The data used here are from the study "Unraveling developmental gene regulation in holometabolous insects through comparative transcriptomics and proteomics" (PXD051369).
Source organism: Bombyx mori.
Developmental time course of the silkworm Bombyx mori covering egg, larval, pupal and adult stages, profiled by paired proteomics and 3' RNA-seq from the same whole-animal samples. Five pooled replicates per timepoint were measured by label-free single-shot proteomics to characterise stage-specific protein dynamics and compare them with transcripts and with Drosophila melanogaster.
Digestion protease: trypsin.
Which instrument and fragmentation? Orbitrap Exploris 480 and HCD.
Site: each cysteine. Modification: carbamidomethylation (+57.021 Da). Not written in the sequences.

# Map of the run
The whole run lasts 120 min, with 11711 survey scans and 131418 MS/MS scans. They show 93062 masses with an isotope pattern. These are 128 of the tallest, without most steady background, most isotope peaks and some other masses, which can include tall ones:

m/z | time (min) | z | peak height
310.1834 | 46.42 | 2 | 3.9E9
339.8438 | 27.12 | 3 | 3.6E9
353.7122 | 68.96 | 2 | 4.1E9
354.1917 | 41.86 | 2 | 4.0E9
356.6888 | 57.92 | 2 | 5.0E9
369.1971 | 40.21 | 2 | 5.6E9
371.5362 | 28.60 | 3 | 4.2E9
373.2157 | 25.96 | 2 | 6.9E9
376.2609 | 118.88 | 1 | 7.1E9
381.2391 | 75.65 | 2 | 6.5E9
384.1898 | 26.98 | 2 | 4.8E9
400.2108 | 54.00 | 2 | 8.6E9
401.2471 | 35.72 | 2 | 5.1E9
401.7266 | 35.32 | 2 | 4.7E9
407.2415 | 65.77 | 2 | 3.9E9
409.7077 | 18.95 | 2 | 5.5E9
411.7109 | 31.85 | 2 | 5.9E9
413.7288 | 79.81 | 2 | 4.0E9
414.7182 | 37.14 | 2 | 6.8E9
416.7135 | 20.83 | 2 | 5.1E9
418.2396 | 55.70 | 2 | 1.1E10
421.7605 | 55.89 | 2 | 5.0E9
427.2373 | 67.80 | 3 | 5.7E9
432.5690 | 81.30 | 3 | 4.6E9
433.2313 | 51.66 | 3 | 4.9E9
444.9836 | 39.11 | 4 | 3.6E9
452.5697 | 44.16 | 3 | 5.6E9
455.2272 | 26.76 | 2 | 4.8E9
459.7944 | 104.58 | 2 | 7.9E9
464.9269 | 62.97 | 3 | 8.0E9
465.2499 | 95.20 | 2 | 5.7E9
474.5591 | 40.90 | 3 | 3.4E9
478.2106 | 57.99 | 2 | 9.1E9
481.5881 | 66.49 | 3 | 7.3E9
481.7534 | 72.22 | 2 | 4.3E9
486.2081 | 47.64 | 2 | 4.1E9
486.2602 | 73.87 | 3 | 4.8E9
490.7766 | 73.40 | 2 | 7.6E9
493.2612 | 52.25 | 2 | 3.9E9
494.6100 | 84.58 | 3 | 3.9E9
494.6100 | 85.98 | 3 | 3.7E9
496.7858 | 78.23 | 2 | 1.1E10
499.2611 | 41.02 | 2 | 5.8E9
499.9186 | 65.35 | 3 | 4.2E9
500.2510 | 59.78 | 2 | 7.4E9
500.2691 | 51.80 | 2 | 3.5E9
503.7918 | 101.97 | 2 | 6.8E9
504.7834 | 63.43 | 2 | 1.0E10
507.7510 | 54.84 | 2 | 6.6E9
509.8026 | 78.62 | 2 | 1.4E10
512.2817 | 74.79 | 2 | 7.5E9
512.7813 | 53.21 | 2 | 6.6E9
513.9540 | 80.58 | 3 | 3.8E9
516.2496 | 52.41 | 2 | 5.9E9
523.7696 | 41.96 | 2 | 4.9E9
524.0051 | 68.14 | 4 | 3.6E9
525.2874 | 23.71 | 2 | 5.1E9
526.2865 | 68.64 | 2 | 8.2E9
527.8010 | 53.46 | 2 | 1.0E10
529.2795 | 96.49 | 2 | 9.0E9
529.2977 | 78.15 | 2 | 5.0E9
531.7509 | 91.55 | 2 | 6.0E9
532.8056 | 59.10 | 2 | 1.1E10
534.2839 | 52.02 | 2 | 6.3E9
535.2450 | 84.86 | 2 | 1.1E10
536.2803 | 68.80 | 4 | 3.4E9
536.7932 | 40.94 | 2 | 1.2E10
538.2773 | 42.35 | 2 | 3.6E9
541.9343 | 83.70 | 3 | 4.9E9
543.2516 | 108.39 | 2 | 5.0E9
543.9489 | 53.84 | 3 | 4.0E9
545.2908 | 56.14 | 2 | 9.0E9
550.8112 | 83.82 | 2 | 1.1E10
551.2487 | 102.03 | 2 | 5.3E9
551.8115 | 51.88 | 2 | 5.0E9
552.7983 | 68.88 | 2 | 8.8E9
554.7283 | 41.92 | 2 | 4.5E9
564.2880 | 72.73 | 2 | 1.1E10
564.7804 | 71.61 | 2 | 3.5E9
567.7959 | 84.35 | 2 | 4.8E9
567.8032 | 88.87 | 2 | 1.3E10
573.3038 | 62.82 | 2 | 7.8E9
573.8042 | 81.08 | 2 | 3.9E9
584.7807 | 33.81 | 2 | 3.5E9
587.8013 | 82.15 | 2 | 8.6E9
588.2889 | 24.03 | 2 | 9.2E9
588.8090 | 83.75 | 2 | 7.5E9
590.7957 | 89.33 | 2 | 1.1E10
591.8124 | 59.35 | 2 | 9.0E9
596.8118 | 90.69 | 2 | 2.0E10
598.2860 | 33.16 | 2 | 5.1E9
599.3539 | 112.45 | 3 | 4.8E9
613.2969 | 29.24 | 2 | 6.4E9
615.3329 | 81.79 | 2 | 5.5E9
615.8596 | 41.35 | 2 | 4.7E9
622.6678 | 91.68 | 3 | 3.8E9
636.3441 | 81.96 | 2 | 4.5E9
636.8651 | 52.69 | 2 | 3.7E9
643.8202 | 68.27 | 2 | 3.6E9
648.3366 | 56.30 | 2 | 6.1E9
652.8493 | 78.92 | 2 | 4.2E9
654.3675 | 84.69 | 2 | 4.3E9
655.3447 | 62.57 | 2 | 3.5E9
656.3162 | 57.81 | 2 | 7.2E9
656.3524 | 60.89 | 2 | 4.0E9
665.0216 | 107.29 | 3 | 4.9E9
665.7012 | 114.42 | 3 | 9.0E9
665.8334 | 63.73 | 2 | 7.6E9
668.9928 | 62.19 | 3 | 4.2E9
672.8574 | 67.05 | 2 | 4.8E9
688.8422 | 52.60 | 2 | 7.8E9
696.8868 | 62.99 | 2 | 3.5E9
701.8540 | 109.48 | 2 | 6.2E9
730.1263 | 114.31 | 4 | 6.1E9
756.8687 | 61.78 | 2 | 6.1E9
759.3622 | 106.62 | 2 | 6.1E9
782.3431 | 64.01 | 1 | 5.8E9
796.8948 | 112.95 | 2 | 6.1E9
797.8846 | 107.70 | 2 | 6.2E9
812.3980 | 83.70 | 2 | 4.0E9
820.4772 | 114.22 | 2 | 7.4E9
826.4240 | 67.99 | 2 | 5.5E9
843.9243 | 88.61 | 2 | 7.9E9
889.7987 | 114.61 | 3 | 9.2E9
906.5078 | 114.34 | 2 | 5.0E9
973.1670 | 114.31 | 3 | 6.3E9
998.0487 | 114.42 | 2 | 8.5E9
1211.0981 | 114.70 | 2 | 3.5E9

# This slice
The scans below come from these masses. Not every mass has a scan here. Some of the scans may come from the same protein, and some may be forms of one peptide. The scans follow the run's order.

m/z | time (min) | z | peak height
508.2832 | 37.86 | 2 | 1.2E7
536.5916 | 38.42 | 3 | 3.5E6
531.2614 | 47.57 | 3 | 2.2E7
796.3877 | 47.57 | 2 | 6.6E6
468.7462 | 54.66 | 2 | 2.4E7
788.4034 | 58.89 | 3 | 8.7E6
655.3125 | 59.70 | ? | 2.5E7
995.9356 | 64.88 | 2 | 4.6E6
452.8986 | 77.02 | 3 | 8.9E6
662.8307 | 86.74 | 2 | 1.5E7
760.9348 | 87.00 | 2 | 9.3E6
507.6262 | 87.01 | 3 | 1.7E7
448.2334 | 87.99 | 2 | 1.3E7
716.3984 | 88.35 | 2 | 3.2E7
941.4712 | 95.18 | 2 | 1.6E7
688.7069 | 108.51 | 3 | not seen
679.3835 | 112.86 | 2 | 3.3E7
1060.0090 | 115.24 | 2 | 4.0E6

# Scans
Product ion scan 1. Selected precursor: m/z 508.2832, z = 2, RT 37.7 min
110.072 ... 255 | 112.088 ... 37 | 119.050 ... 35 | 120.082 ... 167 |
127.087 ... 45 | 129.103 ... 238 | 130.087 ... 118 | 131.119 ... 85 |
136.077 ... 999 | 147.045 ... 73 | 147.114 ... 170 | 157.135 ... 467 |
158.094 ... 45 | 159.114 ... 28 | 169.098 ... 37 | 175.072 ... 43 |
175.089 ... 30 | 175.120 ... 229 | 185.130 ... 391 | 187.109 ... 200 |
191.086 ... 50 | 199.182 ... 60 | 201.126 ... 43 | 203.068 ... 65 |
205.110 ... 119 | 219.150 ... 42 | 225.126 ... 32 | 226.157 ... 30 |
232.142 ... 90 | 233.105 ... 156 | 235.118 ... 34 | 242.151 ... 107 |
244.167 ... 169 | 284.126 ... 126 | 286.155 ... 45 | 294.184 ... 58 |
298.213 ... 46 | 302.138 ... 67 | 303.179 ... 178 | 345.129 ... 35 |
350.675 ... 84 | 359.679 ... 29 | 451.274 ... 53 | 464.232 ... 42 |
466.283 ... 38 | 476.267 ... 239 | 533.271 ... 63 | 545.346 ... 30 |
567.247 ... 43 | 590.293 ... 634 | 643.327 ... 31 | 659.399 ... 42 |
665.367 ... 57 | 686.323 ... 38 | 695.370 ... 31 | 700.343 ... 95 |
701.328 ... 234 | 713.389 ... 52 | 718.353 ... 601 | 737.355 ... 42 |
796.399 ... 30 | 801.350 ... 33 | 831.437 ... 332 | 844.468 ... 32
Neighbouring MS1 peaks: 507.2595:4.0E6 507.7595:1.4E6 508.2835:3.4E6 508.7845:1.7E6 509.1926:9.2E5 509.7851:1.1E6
Peak annotations: y1 +R at 175.120 | y2 +Q at 303.179 | y4 +TE at 533.271 | y5 +G at 590.293 | y6 +Q at 718.353 | y6++ at 359.679 | y7 +I at 831.437 | b2 +AL at 185.130 | b3 +I at 298.213 | b7 at 713.389 | y1-NH3 at 158.094 | y2-NH3 at 286.155 | y6-H2O at 700.343 | y6-NH3 at 701.328 | y6-H2O++ at 350.675 | a2 at 157.135 | IQ internal at 242.151 | imm(R-NH3) at 112.088
Assignment: ALIQGTEQR
Assignment confidence: very strong, 99%
From: phosphoglucomutase (alpha-D-glucose-1,6-bisphosphate-dependent) (A0A8R2ANZ7)

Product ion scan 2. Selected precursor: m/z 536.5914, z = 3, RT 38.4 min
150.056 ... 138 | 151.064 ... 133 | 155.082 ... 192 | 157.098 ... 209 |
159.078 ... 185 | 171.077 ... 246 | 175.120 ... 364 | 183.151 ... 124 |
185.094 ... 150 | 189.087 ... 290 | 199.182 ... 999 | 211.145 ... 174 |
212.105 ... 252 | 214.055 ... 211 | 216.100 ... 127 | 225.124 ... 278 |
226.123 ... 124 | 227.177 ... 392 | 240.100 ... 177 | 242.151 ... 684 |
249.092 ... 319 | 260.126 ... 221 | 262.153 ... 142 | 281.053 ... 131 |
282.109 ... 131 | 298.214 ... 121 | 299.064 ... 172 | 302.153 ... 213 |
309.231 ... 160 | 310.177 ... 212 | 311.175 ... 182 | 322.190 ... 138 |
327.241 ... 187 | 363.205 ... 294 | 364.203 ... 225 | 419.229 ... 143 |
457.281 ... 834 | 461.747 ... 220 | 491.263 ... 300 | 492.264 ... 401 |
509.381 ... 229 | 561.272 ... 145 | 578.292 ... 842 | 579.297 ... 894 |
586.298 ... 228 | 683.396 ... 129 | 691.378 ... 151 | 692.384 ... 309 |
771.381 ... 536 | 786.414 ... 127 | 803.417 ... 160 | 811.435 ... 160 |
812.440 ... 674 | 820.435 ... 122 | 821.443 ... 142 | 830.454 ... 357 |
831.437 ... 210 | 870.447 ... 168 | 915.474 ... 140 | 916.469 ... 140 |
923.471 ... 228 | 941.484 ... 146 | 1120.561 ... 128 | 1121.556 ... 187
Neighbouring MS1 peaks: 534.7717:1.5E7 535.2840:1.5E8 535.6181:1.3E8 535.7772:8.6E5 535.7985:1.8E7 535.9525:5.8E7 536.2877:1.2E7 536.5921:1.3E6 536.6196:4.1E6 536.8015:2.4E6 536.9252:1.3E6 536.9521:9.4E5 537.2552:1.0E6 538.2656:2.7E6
Peak annotations: y5 at 419.229 | y9 at 771.381 | y10 +V at 870.447 | y13++ +PGF at 586.298 | b2 +TM(ox) at 249.092 | b2-CH4SO at 185.094
Assignment: TM(ox)TSPGFVGSAHSAGGK
Assignment confidence: strong, 90%
From: phosphoglucomutase (alpha-D-glucose-1,6-bisphosphate-dependent) (A0A8R2ANZ7)

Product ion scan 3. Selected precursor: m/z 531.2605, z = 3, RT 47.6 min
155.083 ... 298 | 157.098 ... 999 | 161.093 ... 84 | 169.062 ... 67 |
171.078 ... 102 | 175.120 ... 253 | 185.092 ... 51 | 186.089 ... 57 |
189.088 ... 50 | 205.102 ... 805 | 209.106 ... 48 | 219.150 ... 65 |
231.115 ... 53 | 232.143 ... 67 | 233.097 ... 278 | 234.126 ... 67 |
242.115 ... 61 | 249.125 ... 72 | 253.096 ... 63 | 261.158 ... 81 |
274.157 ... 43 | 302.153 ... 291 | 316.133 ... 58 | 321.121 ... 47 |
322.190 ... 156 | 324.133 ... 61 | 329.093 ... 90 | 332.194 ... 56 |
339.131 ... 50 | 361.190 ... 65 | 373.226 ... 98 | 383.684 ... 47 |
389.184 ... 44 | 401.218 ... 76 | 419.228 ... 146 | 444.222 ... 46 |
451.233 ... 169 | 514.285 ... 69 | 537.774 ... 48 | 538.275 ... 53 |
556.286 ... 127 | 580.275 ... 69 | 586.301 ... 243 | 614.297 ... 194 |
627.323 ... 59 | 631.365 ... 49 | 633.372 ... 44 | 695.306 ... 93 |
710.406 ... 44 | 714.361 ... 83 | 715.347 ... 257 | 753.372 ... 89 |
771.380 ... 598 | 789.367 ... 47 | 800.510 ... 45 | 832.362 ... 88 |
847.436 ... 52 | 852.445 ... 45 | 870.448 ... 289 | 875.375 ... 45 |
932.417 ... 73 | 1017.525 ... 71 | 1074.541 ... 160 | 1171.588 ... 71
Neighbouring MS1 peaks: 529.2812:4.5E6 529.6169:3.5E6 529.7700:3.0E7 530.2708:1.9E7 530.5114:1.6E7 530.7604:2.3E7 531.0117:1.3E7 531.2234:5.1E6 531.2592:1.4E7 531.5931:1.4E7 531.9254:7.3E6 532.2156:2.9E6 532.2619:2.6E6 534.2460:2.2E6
Against scan 2, this peptide measures about 15.99 Da lighter. Recurring here: scan 2's y5, y9, y10 and y13++. Moved by the same mass: scan 2's b2 to 233.097.
Peak annotations: y3 +GGK at 261.158 | y4 +A at 332.194 | y5 +S at 419.228 | y6 +H at 556.286 | y7 +A at 627.323 | y8 +S at 714.361 | y9 +G at 771.380 | y10 +V at 870.448 | y11 +F at 1017.525 | y12 +G at 1074.541 | y12++ at 537.774 | y13 +P at 1171.588 | y13++ at 586.301 | b2 +TM at 233.097 | y5-H2O at 401.218 | y6-H2O at 538.275 | y9-H2O at 753.372 | y10-H2O at 852.445 | b3-H2O at 316.133 | a2 at 205.102 | PG internal at 155.083 | VG internal at 157.098 | TS-CO internal at 161.093 | TS-H2O internal at 171.078 | SP internal at 185.092 | AGG internal at 186.089 | TS internal at 189.088 | AH internal at 209.106 | SPG internal at 242.115 | PGF internal at 302.153 | GFVG internal at 361.190 | SPGF internal at 389.184
Assignment: TMTSPGFVGSAHSAGGK
Assignment confidence: very strong, 99%
From: phosphoglucomutase (alpha-D-glucose-1,6-bisphosphate-dependent) (A0A8R2ANZ7)

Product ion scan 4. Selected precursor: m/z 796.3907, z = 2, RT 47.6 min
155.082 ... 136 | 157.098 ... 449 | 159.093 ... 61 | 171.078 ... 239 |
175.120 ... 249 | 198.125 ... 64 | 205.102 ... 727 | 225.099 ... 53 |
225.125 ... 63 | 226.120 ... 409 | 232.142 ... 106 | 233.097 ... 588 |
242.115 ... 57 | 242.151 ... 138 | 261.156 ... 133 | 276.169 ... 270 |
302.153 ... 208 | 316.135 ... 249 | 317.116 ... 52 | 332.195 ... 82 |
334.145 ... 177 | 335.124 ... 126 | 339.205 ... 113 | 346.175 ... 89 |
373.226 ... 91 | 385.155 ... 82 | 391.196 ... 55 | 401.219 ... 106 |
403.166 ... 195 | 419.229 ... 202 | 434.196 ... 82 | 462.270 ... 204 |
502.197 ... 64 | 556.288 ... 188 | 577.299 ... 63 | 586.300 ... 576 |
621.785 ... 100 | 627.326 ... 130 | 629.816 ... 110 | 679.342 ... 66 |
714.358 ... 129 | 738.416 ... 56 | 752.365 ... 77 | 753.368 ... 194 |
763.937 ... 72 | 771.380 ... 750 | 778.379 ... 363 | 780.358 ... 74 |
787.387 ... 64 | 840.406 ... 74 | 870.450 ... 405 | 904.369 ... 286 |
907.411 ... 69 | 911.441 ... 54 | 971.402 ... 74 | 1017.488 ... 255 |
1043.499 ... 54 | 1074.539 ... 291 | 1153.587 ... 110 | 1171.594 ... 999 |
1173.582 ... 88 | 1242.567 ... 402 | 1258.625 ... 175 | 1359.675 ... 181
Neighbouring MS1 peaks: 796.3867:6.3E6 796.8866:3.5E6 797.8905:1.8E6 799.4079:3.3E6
The same neutral mass as scan 3, at another charge and at about the same time. The peaks in common include that scan's y6, y7, y8, y9, y10, y12, y13 and y13++.
Peak annotations: y3 +GGK at 261.156 | y4 +A at 332.195 | y5 +S at 419.229 | y6 +H at 556.288 | y7 +A at 627.326 | y8 +S at 714.358 | y9 +G at 771.380 | y10 +V at 870.450 | y12 +GF at 1074.539 | y13 +P at 1171.594 | y13++ at 586.300 | y14 +S at 1258.625 | y14++ at 629.816 | y15 +T at 1359.675 | b2 +TM at 233.097 | b3 +T at 334.145 | y5-H2O at 401.219 | y9-H2O at 753.368 | y13-H2O at 1153.587 | y13-H2O++ at 577.299 | b3-H2O at 316.135 | b4-H2O at 403.166 | b13-H2O at 1242.567 | b13-H2O++ at 621.785 | a2 at 205.102 | precursor-H2O++ at 787.387 | PG internal at 155.082 | VG internal at 157.098 | HS internal at 225.099 | SPG internal at 242.115 | PGF internal at 302.153
Assignment: TMTSPGFVGSAHSAGGK
Assignment confidence: strong, 90%
From: phosphoglucomutase (alpha-D-glucose-1,6-bisphosphate-dependent) (A0A8R2ANZ7)

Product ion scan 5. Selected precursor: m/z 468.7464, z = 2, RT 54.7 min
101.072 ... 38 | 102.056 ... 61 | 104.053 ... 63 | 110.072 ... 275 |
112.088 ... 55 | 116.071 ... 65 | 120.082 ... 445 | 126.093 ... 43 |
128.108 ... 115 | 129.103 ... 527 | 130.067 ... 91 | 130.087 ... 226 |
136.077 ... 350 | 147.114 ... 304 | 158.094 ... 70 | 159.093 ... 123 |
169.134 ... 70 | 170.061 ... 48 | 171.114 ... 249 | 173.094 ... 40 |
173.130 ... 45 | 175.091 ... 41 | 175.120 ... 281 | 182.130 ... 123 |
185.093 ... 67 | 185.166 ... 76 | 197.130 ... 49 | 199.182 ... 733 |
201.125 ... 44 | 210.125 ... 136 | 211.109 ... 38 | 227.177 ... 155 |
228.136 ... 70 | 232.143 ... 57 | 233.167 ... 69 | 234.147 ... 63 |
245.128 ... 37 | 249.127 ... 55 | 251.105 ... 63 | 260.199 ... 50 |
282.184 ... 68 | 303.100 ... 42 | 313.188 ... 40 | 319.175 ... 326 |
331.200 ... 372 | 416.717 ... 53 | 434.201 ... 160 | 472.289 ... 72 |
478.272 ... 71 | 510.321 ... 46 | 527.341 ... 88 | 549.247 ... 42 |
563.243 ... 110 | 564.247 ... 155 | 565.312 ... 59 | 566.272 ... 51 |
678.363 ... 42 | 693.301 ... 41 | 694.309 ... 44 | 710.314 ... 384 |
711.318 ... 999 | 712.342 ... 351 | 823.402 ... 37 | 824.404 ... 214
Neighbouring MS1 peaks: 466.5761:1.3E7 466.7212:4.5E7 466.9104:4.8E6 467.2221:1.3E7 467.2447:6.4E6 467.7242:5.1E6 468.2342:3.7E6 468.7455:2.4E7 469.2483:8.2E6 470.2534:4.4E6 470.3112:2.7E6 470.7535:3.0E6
Peak annotations: y1 +R at 175.120 | y3 +GS at 319.175 | y4 +D at 434.201 | y5 +E at 563.243 | y6 +F at 710.314 | y7 +I at 823.402 | b2 +II at 227.177 | y1-NH3 at 158.094 | y2-NH3 at 245.128 | a2 at 199.182 | imm(E) at 102.056 | imm(R-NH3) at 112.088 | imm(F) at 120.082
Assignment: IIFEDGSR
Assignment confidence: very strong, 99%
From: phosphoglucomutase (alpha-D-glucose-1,6-bisphosphate-dependent) (A0A8R2ANZ7)

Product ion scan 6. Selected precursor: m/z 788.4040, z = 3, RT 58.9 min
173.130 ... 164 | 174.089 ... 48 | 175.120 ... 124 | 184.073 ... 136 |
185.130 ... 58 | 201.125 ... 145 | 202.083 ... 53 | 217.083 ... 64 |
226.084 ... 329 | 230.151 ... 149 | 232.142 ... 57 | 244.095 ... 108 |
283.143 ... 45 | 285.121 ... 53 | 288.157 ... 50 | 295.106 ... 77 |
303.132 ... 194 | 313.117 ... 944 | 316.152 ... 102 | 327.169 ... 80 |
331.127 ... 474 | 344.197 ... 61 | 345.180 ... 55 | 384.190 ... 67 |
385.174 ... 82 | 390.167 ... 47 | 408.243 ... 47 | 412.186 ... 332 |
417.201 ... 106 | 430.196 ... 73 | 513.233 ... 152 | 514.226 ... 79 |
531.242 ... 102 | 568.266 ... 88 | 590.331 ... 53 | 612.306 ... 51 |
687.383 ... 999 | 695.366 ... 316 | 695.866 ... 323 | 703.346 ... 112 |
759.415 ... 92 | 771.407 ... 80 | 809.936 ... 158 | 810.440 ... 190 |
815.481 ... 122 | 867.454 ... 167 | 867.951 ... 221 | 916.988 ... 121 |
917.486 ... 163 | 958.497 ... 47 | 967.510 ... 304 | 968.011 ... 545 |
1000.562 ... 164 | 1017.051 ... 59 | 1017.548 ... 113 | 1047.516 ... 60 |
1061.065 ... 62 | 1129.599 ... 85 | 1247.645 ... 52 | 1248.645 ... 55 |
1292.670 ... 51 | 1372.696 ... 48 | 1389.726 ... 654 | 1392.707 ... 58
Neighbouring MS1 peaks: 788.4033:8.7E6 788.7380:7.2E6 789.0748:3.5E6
Peak annotations: y1 +R at 175.120 | y6 at 590.331 | y7 +P at 687.383 | y7++ at 344.197 | y8 +K at 815.481 | y8++ at 408.243 | y10 +GQ at 1000.562 | y11 +E at 1129.599 | y12 +Y at 1292.670 | y13 +P at 1389.726 | y13++ at 695.366 | y14++ +K at 759.415 | y15++ +T at 809.936 | y16++ +D at 867.454 | y17++ +V at 916.988 | y18++ +T at 967.510 | y19++ +V at 1017.051 | b2 +(ac)-SN at 244.095 | b3 +S at 331.127 | b4 +V at 430.196 | b5 +T at 531.242 | y13-NH3 at 1372.696 | y18-H2O++ at 958.497 | b2-H2O at 226.084 | b3-H2O at 313.117 | b4-H2O at 412.186 | b5-H2O at 513.233 | b6-H2O at 612.306 | a3 at 303.132 | VT-CO internal at 173.130 | NS-CO internal at 174.089 | NS-H2O internal at 184.073 | VT internal at 201.125 | NS internal at 202.083 | DT internal at 217.083 | TK internal at 230.151 | SVT internal at 288.157 | TVD internal at 316.152 | DTK-H2O internal at 327.169 | DTK internal at 345.180 | PYE internal at 390.167 | TVDT internal at 417.201 | PYEGQK internal at 703.346 | y13++ iso1 at 695.866 | y15++ iso1 at 810.440 | y16++ iso1 at 867.951 | y17++ iso1 at 917.486 | y18++ iso1 at 968.011 | y19++ iso1 at 1017.548
Assignment: (ac)-SNSVTVDTKPYEGQKPGTSGLR
Assignment confidence: very strong, 99%
From: phosphoglucomutase (alpha-D-glucose-1,6-bisphosphate-dependent) (A0A8R2ANZ7)

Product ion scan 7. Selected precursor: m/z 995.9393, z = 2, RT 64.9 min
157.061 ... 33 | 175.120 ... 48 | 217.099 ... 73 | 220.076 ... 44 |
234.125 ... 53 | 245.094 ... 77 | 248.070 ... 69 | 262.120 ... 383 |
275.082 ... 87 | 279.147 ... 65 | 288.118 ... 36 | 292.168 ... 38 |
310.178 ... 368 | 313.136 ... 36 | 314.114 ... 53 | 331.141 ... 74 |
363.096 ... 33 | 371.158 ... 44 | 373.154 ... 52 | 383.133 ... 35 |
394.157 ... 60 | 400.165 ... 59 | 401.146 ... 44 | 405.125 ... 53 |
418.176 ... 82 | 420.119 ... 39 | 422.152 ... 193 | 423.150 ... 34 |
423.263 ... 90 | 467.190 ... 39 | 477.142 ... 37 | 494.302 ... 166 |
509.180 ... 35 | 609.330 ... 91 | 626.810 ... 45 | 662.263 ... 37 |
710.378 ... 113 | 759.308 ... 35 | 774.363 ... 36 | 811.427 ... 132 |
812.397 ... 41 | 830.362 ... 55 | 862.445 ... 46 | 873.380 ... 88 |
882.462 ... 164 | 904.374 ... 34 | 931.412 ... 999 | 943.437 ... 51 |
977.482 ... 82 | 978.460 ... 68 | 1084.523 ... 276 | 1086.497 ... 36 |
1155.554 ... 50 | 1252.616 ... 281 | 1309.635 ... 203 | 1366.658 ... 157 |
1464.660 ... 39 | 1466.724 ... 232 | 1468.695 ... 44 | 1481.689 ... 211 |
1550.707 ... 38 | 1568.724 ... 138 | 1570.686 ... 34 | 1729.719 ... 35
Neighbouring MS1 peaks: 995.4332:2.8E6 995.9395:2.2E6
Peak annotations: y2 +YK at 310.178 | y3 +I at 423.263 | y4 +A at 494.302 | y5 +D at 609.330 | y6 +T at 710.378 | y7 +T at 811.427 | y8 +A at 882.462 | y10 +SD at 1084.523 | y11 +A at 1155.554 | y12 +P at 1252.616 | y12++ at 626.810 | y13 +G at 1309.635 | y14 +G at 1366.658 | y15 +N(deam) at 1481.689 | y16 +S at 1568.724 | b2 +FN at 262.120 | b3 +C at 422.152 | b4 +S at 509.180 | y2-H2O at 292.168 | y15-NH3 at 1464.660 | y16-H2O at 1550.707 | b2-NH3 at 245.094 | b3-NH3 at 405.125 | a2 at 234.125 | a3 at 394.157 | CS-CO internal at 220.076 | CS internal at 248.070 | NC internal at 275.082 | PASD internal at 371.158 | CSN(deam)G internal at 420.119 | NCSN(deam) internal at 477.142
Assignment: FNCSN(deam)GGPASDATTDAIYK isolated at M+1
Assignment confidence: strong, 90%
From: phosphoglucomutase (alpha-D-glucose-1,6-bisphosphate-dependent) (A0A8R2ANZ7)

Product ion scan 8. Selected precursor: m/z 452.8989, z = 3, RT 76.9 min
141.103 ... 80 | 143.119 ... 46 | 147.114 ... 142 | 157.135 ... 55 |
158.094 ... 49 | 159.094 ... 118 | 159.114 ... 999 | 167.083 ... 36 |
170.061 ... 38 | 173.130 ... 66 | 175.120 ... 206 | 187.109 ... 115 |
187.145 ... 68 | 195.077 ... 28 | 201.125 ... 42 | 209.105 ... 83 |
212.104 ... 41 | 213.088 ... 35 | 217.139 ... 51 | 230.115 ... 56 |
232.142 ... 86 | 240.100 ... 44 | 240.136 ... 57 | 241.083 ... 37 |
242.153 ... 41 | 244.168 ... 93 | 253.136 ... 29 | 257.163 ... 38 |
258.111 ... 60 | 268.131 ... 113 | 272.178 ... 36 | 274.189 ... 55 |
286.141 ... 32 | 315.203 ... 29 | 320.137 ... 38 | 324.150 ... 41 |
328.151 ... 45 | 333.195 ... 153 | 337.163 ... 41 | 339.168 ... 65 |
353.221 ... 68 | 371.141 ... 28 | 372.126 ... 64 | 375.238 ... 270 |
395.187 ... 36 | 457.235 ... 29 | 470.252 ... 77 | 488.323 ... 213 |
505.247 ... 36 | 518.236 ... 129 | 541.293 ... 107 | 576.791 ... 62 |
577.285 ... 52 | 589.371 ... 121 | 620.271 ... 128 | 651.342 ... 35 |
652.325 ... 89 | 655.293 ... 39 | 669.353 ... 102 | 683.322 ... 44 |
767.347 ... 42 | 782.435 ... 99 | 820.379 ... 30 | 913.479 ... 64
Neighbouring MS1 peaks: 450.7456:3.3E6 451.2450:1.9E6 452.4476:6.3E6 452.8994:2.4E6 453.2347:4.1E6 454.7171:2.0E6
Peak annotations: y1 +K at 147.114 | y2 +W at 333.195 | y3 +H at 470.252 | y4 +A at 541.293 | y5 +Q at 669.353 | y6 +L at 782.435 | y7 +M at 913.479 | b2 +SV at 187.109 | y5-NH3 at 652.325 | y9-H2O++ at 576.791 | y9-NH3++ at 577.285 | a2 at 159.114 | AH internal at 209.105 | QE-CO internal at 230.115 | QE-H2O internal at 240.100 | LQ internal at 242.153 | QE internal at 258.111 | HW internal at 324.150 | QAH internal at 337.163 | AHW internal at 395.187 | imm(W) at 159.094
Assignment: SVQEMLQAHWK
Assignment confidence: very strong, 99%
From: phosphoglucomutase (alpha-D-glucose-1,6-bisphosphate-dependent) (A0A8R2ANZ7)
Further peaks fit a co-eluting peptide: KFNDDFTLTVR (3+, m/z 452.57): y1 at 175.120 | y2 at 274.189 | y3 at 375.238 | y4 at 488.323 | b4 at 505.247 | y5 at 589.371 | b5 at 620.271 | b6 at 767.347

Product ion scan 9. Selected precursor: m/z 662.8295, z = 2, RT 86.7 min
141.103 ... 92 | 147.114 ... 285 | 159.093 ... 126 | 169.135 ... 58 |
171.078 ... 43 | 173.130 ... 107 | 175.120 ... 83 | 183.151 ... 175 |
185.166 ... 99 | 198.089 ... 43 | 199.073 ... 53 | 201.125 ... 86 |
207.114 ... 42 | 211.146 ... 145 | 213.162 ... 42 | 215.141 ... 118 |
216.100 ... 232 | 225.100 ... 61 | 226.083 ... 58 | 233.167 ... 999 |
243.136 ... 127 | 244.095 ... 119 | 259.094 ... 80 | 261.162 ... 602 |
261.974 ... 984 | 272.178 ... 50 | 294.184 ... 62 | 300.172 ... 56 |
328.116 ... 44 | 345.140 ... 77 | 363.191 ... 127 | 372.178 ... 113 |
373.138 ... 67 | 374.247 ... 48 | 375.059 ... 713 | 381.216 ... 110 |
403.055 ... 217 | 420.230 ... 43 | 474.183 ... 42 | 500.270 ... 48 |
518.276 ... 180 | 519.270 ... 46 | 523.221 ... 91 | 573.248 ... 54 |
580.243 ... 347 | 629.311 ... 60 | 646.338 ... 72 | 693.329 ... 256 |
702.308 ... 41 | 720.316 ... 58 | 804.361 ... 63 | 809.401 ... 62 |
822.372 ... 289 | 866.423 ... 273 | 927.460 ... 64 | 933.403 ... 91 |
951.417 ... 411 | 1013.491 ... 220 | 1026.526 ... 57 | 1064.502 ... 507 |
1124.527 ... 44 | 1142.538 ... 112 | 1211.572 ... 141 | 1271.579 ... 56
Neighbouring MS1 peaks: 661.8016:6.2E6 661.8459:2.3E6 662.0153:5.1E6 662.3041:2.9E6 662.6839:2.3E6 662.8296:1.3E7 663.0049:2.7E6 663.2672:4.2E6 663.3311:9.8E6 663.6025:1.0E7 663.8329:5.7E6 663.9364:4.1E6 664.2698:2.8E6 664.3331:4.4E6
Peak annotations: y1 +K at 147.114 | y3 +SE at 363.191 | y4 +C at 523.221 | y5 +G at 580.243 | y6 +L at 693.329 | y7 +E at 822.372 | y8 +E at 951.417 | y9 +L at 1064.502 | y10 +F at 1211.572 | b2 +IF at 261.162 | b3 +L at 374.247 | y7-H2O at 804.361 | y8-H2O at 933.403 | a2 at 233.167 | LE-CO internal at 215.141 | LE internal at 243.136 | EE internal at 259.094 | LEE internal at 372.178
Assignment: IFLEELGCSEK
Assignment confidence: very strong, 99%
From: phosphoglucomutase (alpha-D-glucose-1,6-bisphosphate-dependent) (A0A8R2ANZ7)

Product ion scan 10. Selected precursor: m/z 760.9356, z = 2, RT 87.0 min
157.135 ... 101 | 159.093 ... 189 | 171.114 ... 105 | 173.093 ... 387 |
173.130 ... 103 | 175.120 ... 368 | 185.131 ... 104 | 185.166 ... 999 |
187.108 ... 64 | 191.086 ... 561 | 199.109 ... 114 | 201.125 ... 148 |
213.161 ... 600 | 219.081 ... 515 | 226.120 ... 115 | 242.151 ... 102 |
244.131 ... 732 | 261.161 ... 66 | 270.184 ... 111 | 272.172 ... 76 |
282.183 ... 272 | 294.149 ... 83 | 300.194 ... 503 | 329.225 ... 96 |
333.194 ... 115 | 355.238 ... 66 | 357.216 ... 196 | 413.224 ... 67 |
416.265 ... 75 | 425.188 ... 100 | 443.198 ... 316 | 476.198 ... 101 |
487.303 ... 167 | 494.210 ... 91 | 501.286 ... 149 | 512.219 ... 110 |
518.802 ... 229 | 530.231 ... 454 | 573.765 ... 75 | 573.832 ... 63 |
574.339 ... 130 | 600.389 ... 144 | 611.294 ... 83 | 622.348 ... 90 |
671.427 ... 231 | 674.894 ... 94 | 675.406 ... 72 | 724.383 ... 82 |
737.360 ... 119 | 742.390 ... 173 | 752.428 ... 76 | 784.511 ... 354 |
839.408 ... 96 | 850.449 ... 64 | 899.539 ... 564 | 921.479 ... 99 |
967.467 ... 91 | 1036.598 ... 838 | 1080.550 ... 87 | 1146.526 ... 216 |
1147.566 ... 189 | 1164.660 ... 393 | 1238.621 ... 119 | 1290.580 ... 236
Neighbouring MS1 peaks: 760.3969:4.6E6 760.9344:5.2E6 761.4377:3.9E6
Peak annotations: y1 +R at 175.120 | y3 +LQ at 416.265 | y4 +A at 487.303 | y5 +L at 600.389 | y6 +A at 671.427 | y7 +L at 784.511 | y8 +D at 899.539 | y9 +H at 1036.598 | y9++ at 518.802 | y10 +Q at 1164.660 | y12++ +AL at 674.894 | b2 +TA at 173.093 | b3 +A at 244.131 | b4 +L at 357.216 | b7 +QHD at 737.360 | b8 +L at 850.449 | b9 +A at 921.479 | y10-H2O++ at 573.832 | b3-H2O at 226.120 | precursor-NH3++ at 752.428
Assignment: TAALQHDLALALQR
Assignment confidence: very strong, 99%
From: F-actin-capping protein subunit beta (732972, Q1HPW1)

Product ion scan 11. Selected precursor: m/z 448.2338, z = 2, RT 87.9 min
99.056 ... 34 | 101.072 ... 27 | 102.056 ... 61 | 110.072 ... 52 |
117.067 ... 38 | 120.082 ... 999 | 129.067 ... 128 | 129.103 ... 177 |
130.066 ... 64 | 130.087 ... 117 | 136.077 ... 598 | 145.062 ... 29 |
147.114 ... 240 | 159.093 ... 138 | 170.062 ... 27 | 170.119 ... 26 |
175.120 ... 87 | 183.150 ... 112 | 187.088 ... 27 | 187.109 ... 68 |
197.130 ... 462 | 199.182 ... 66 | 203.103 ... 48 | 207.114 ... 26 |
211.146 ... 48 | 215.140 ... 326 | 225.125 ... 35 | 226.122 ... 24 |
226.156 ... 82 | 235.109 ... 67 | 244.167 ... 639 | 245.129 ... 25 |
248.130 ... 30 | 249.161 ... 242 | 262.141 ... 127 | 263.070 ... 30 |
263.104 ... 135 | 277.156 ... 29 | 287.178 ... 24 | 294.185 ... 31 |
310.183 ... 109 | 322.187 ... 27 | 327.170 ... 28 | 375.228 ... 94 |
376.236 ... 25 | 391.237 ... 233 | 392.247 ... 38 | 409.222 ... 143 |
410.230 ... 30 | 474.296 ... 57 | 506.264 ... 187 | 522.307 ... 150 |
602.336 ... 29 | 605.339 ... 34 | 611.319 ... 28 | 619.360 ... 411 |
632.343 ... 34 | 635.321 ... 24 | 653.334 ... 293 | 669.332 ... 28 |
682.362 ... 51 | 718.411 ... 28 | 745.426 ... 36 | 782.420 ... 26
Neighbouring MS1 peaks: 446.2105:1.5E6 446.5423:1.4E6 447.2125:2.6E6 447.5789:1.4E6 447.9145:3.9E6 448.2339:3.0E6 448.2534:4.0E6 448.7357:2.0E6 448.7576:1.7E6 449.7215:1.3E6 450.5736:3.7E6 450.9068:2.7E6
Peak annotations: y1 +K at 147.114 | y2 +P at 244.167 | y3 +F at 391.237 | y4 +D at 506.264 | y5 +F at 653.334 | y5++ at 327.170 | y1-H2O at 129.103 | y1-NH3 at 130.087 | y2-H2O at 226.156 | y5-H2O at 635.321 | b2-H2O at 225.125 | a1 at 102.056 | a2 at 215.140 | FD-CO internal at 235.109 | FP internal at 245.129 | FD internal at 263.104 | imm(F) at 120.082
Assignment: EIFDFPK
Assignment confidence: very strong, 99%
From: phosphoglucomutase (alpha-D-glucose-1,6-bisphosphate-dependent) (A0A8R2ANZ7)

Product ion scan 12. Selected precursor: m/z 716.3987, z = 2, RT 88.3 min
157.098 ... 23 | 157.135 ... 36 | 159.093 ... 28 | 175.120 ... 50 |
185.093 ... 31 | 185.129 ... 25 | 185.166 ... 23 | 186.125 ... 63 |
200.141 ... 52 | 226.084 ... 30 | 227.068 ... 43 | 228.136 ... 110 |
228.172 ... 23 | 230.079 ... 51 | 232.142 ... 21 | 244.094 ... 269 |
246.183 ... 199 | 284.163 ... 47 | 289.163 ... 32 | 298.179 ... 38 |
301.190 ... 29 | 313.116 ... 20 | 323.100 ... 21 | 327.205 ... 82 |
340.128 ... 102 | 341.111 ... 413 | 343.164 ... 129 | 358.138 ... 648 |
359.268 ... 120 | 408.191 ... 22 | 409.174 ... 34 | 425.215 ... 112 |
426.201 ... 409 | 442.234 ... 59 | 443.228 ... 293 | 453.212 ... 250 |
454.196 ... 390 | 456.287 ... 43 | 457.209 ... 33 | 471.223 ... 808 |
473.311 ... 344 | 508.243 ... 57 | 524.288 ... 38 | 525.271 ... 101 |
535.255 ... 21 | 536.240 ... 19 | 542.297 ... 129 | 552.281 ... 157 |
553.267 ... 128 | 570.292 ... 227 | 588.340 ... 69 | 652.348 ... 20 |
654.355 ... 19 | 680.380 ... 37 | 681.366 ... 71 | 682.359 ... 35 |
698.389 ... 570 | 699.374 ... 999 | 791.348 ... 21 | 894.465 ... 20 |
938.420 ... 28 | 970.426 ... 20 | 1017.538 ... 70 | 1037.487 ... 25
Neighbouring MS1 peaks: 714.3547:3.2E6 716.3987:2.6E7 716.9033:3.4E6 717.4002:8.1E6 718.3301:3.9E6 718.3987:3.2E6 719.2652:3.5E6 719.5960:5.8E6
Peak annotations: y1 +R at 175.120 | y2 +G at 232.142 | y11 at 1017.538 | b3-H2O at 284.163
Assignment: TSLIGSTLVVGGDGR
Assignment confidence: weak, 55%
From: phosphoglucomutase (alpha-D-glucose-1,6-bisphosphate-dependent) (A0A8R2ANZ7), if the peptide is right

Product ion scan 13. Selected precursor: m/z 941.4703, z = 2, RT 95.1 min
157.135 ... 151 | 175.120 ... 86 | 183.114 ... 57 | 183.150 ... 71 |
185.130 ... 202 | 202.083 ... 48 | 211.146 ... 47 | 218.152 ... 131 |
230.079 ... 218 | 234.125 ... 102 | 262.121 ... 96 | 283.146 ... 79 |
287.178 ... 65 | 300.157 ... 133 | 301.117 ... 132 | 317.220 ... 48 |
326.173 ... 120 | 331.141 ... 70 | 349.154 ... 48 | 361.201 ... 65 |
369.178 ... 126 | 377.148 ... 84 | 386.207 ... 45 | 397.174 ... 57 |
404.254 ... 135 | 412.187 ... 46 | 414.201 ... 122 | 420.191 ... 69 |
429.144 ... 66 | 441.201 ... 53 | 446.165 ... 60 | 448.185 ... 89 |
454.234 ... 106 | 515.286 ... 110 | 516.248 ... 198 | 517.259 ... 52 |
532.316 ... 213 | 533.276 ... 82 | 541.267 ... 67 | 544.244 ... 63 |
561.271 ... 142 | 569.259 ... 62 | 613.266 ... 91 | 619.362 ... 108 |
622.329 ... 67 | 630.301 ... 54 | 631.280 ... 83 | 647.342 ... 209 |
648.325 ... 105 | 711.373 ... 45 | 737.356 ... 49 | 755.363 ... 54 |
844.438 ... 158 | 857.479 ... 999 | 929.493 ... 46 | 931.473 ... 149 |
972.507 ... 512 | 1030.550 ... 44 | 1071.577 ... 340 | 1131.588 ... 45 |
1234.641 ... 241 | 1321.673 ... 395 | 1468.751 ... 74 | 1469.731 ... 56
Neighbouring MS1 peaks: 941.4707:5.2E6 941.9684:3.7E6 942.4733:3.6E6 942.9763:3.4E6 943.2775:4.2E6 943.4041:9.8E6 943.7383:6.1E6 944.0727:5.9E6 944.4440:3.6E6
Peak annotations: y2 +AK at 218.152 | y3 +V at 317.220 | y4 +S at 404.254 | y5 +Q at 532.316 | y6 +D at 647.342 | y8 +PI at 857.479 | y9 +D at 972.507 | y10 +V at 1071.577 | y11 +Y at 1234.641 | y12 +S at 1321.673 | y13 +F at 1468.751 | b2 +LA at 185.130 | b3 +D at 300.157 | b4 +N at 414.201 | b5 +F at 561.271 | y5-NH3 at 515.286 | b4-NH3 at 397.174 | b5-NH3 at 544.244 | b6-NH3 at 631.280 | a2 at 157.135 | a4 at 386.207 | a5 at 533.276 | PI-CO internal at 183.150 | DN-CO internal at 202.083 | PI internal at 211.146 | DN internal at 230.079 | NF-CO internal at 234.125 | NF internal at 262.121 | ADN internal at 301.117 | DPI internal at 326.173 | NFS-H2O internal at 331.141 | NFS internal at 349.154 | DNF internal at 377.148 | DPID internal at 441.201 | ADNF internal at 448.185 | PIDQ internal at 454.234 | PIDQS internal at 541.267
Assignment: LADNFSYVDPIDQSVAK
Assignment confidence: very strong, 99%
From: phosphoglucomutase (alpha-D-glucose-1,6-bisphosphate-dependent) (A0A8R2ANZ7)

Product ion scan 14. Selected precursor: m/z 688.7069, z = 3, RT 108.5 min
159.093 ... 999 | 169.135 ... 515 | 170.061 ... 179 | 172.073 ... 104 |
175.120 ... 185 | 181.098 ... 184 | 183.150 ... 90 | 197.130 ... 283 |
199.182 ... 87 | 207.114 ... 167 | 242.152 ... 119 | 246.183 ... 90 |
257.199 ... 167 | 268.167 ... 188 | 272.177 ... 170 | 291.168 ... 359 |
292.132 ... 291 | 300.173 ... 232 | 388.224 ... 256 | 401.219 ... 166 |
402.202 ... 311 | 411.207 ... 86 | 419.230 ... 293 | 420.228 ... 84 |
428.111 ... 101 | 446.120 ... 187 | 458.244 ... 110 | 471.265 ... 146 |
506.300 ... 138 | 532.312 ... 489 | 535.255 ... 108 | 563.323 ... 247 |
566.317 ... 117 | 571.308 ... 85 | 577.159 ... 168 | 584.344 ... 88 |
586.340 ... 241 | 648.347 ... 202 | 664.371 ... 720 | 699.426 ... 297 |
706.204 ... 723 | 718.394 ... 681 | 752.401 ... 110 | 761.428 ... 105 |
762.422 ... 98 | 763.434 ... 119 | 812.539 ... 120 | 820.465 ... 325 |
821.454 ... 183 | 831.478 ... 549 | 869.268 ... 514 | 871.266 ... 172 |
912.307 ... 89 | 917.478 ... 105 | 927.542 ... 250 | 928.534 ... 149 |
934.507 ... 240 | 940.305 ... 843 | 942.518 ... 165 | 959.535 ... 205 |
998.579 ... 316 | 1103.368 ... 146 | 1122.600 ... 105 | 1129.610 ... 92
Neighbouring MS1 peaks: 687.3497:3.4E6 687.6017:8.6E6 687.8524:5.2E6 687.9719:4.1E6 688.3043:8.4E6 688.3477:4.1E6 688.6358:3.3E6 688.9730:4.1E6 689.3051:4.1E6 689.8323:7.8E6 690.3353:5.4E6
Peak annotations: y2 +VK at 246.183 | y4 +PY at 506.300 | y5 +G at 563.323 | y6 +T at 664.371 | y7 +V at 763.434 | y8 +G at 820.465 | y9 +N at 934.507 | b5 at 586.340 | b6 +L at 699.426 | b8 +ID at 927.542 | b9 +A at 998.579 | b10 +M at 1129.610 | y9-NH3 at 917.478 | PFNV internal at 458.244
Assignment: KPFNVLIDAMNGVTGPYVK isolated at M+1
Assignment confidence: very strong, 98%
From: phosphoglucomutase (alpha-D-glucose-1,6-bisphosphate-dependent) (A0A8R2ANZ7)

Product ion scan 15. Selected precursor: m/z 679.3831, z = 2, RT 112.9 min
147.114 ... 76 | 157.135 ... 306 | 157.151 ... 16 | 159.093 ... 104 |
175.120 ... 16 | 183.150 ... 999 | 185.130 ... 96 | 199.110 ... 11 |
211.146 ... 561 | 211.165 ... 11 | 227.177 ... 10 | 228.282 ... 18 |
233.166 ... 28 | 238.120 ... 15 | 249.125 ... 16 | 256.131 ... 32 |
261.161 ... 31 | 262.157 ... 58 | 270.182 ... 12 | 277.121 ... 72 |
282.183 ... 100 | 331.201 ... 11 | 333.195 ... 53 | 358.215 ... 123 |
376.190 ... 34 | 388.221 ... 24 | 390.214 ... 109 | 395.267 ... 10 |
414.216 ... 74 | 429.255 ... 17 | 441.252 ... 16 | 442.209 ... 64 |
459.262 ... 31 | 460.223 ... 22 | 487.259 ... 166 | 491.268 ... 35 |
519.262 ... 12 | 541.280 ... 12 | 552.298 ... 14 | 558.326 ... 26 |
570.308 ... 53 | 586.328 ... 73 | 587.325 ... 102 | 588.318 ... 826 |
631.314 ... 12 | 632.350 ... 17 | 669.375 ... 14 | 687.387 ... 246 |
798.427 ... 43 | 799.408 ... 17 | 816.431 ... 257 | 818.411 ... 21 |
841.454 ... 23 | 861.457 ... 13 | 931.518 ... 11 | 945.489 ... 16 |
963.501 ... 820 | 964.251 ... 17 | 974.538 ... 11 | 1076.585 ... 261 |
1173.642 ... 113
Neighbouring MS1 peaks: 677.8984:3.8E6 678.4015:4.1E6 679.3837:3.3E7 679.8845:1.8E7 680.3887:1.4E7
Peak annotations: y1 +K at 147.114 | y2 +W at 333.195 | y3 +G at 390.214 | y4 +T at 491.268 | y5 +P at 588.318 | y6 +V at 687.387 | y7 +E at 816.431 | y8 +F at 963.501 | y9 +L at 1076.585 | y10 +P at 1173.642 | y10++ at 587.325 | b2 +AL at 185.130 | b3 +P at 282.183 | b4 +L at 395.267 | y5-H2O at 570.308 | y6-H2O at 669.375 | y7-H2O at 798.427 | y7-NH3 at 799.408 | y8-H2O at 945.489 | a2 at 157.135 | LP-CO internal at 183.150 | PT internal at 199.110 | LP internal at 211.146 | LF-CO internal at 233.166 | PTG-H2O internal at 238.120 | FE-CO internal at 249.125 | PTG internal at 256.131 | LF internal at 261.161 | FE internal at 277.121 | PLF internal at 358.215 | FEV internal at 376.190 | PTGW internal at 442.209 | PLFE internal at 487.259 | PLFEV internal at 586.328 | imm(W) at 159.093
Assignment: ALPLFEVPTGWK
Assignment confidence: very strong, 99%
From: phosphoglucomutase (alpha-D-glucose-1,6-bisphosphate-dependent) (A0A8R2ANZ7)

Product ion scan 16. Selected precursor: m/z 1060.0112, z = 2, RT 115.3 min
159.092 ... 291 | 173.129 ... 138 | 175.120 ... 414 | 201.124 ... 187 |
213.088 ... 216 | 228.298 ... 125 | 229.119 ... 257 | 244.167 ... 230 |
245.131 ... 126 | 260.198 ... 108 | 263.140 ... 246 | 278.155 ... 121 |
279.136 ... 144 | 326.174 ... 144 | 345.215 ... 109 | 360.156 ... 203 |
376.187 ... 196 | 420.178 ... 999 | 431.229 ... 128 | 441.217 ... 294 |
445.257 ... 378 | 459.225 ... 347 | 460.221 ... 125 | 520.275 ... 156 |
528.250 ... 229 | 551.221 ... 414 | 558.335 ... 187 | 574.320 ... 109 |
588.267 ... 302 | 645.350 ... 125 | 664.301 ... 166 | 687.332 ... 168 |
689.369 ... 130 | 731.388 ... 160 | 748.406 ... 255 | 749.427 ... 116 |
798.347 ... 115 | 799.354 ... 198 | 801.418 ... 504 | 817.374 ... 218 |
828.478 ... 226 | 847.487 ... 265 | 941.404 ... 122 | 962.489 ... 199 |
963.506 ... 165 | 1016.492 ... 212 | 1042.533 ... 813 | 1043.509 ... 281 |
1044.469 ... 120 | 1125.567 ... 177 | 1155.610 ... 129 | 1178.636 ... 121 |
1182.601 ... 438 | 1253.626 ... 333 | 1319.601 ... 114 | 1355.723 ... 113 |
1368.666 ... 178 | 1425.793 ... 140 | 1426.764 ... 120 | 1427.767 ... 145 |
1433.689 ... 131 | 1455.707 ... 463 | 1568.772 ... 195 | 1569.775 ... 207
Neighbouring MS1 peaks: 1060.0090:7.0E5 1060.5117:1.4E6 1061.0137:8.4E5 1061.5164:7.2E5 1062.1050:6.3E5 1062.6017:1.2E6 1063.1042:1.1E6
Peak annotations: y2 +MK at 278.155 | y3 +Y at 441.217 | y4 +S at 528.250 | b3 +(pyro)-QFT at 360.156 | b4 +V at 459.225 | b5 +E at 588.267 | b6 +V at 687.332 | a4 at 431.229
Assignment: (pyro)-QFTVEVIDAVEDYVSYMK
Assignment confidence: strong, 90%
From: phosphoglucomutase (alpha-D-glucose-1,6-bisphosphate-dependent) (A0A8R2ANZ7)

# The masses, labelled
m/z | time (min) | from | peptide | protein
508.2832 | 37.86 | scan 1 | ALIQGTEQR | phosphoglucomutase (alpha-D-glucose-1,6-bisphosphate-dependent) (A0A8R2ANZ7)
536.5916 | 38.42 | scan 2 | TM(ox)TSPGFVGSAHSAGGK | phosphoglucomutase (alpha-D-glucose-1,6-bisphosphate-dependent) (A0A8R2ANZ7)
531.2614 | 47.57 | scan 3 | TMTSPGFVGSAHSAGGK | phosphoglucomutase (alpha-D-glucose-1,6-bisphosphate-dependent) (A0A8R2ANZ7)
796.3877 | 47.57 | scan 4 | TMTSPGFVGSAHSAGGK | phosphoglucomutase (alpha-D-glucose-1,6-bisphosphate-dependent) (A0A8R2ANZ7)
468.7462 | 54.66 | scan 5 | IIFEDGSR | phosphoglucomutase (alpha-D-glucose-1,6-bisphosphate-dependent) (A0A8R2ANZ7)
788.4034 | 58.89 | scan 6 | (ac)-SNSVTVDTKPYEGQKPGTSGLR | phosphoglucomutase (alpha-D-glucose-1,6-bisphosphate-dependent) (A0A8R2ANZ7)
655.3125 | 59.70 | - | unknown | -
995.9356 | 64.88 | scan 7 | FNCSN(deam)GGPASDATTDAIYK isolated at M+1 | phosphoglucomutase (alpha-D-glucose-1,6-bisphosphate-dependent) (A0A8R2ANZ7)
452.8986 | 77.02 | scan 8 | SVQEMLQAHWK | phosphoglucomutase (alpha-D-glucose-1,6-bisphosphate-dependent) (A0A8R2ANZ7)
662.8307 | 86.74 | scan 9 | IFLEELGCSEK | phosphoglucomutase (alpha-D-glucose-1,6-bisphosphate-dependent) (A0A8R2ANZ7)
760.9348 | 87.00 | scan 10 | TAALQHDLALALQR | F-actin-capping protein subunit beta (Q1HPW1)
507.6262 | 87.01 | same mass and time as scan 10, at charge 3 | TAALQHDLALALQR | F-actin-capping protein subunit beta (Q1HPW1)
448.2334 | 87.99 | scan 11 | EIFDFPK | phosphoglucomutase (alpha-D-glucose-1,6-bisphosphate-dependent) (A0A8R2ANZ7)
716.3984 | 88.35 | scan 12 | TSLIGSTLVVGGDGR (uncertain) | phosphoglucomutase (alpha-D-glucose-1,6-bisphosphate-dependent) (A0A8R2ANZ7), if the peptide is right
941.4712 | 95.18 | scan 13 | LADNFSYVDPIDQSVAK | phosphoglucomutase (alpha-D-glucose-1,6-bisphosphate-dependent) (A0A8R2ANZ7)
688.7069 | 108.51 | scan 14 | KPFNVLIDAMNGVTGPYVK isolated at M+1 | phosphoglucomutase (alpha-D-glucose-1,6-bisphosphate-dependent) (A0A8R2ANZ7)
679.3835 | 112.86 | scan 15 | ALPLFEVPTGWK | phosphoglucomutase (alpha-D-glucose-1,6-bisphosphate-dependent) (A0A8R2ANZ7)
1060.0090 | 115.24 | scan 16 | (pyro)-QFTVEVIDAVEDYVSYMK | phosphoglucomutase (alpha-D-glucose-1,6-bisphosphate-dependent) (A0A8R2ANZ7)

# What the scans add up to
- Scans 1, 2, 3, 4, 5, 6, 7, 8, 9, 11, 13, 14, 15 and 16: 12 peptides of phosphoglucomutase (alpha-D-glucose-1,6-bisphosphate-dependent) (A0A8R2ANZ7). These scans cover residues 2-23, 129-147, 179-203, 206-233, 235-245, 348-359, 407-417, 447-463, 469-485 and 491-498 of its 559 residues. Scan 12 may belong here too.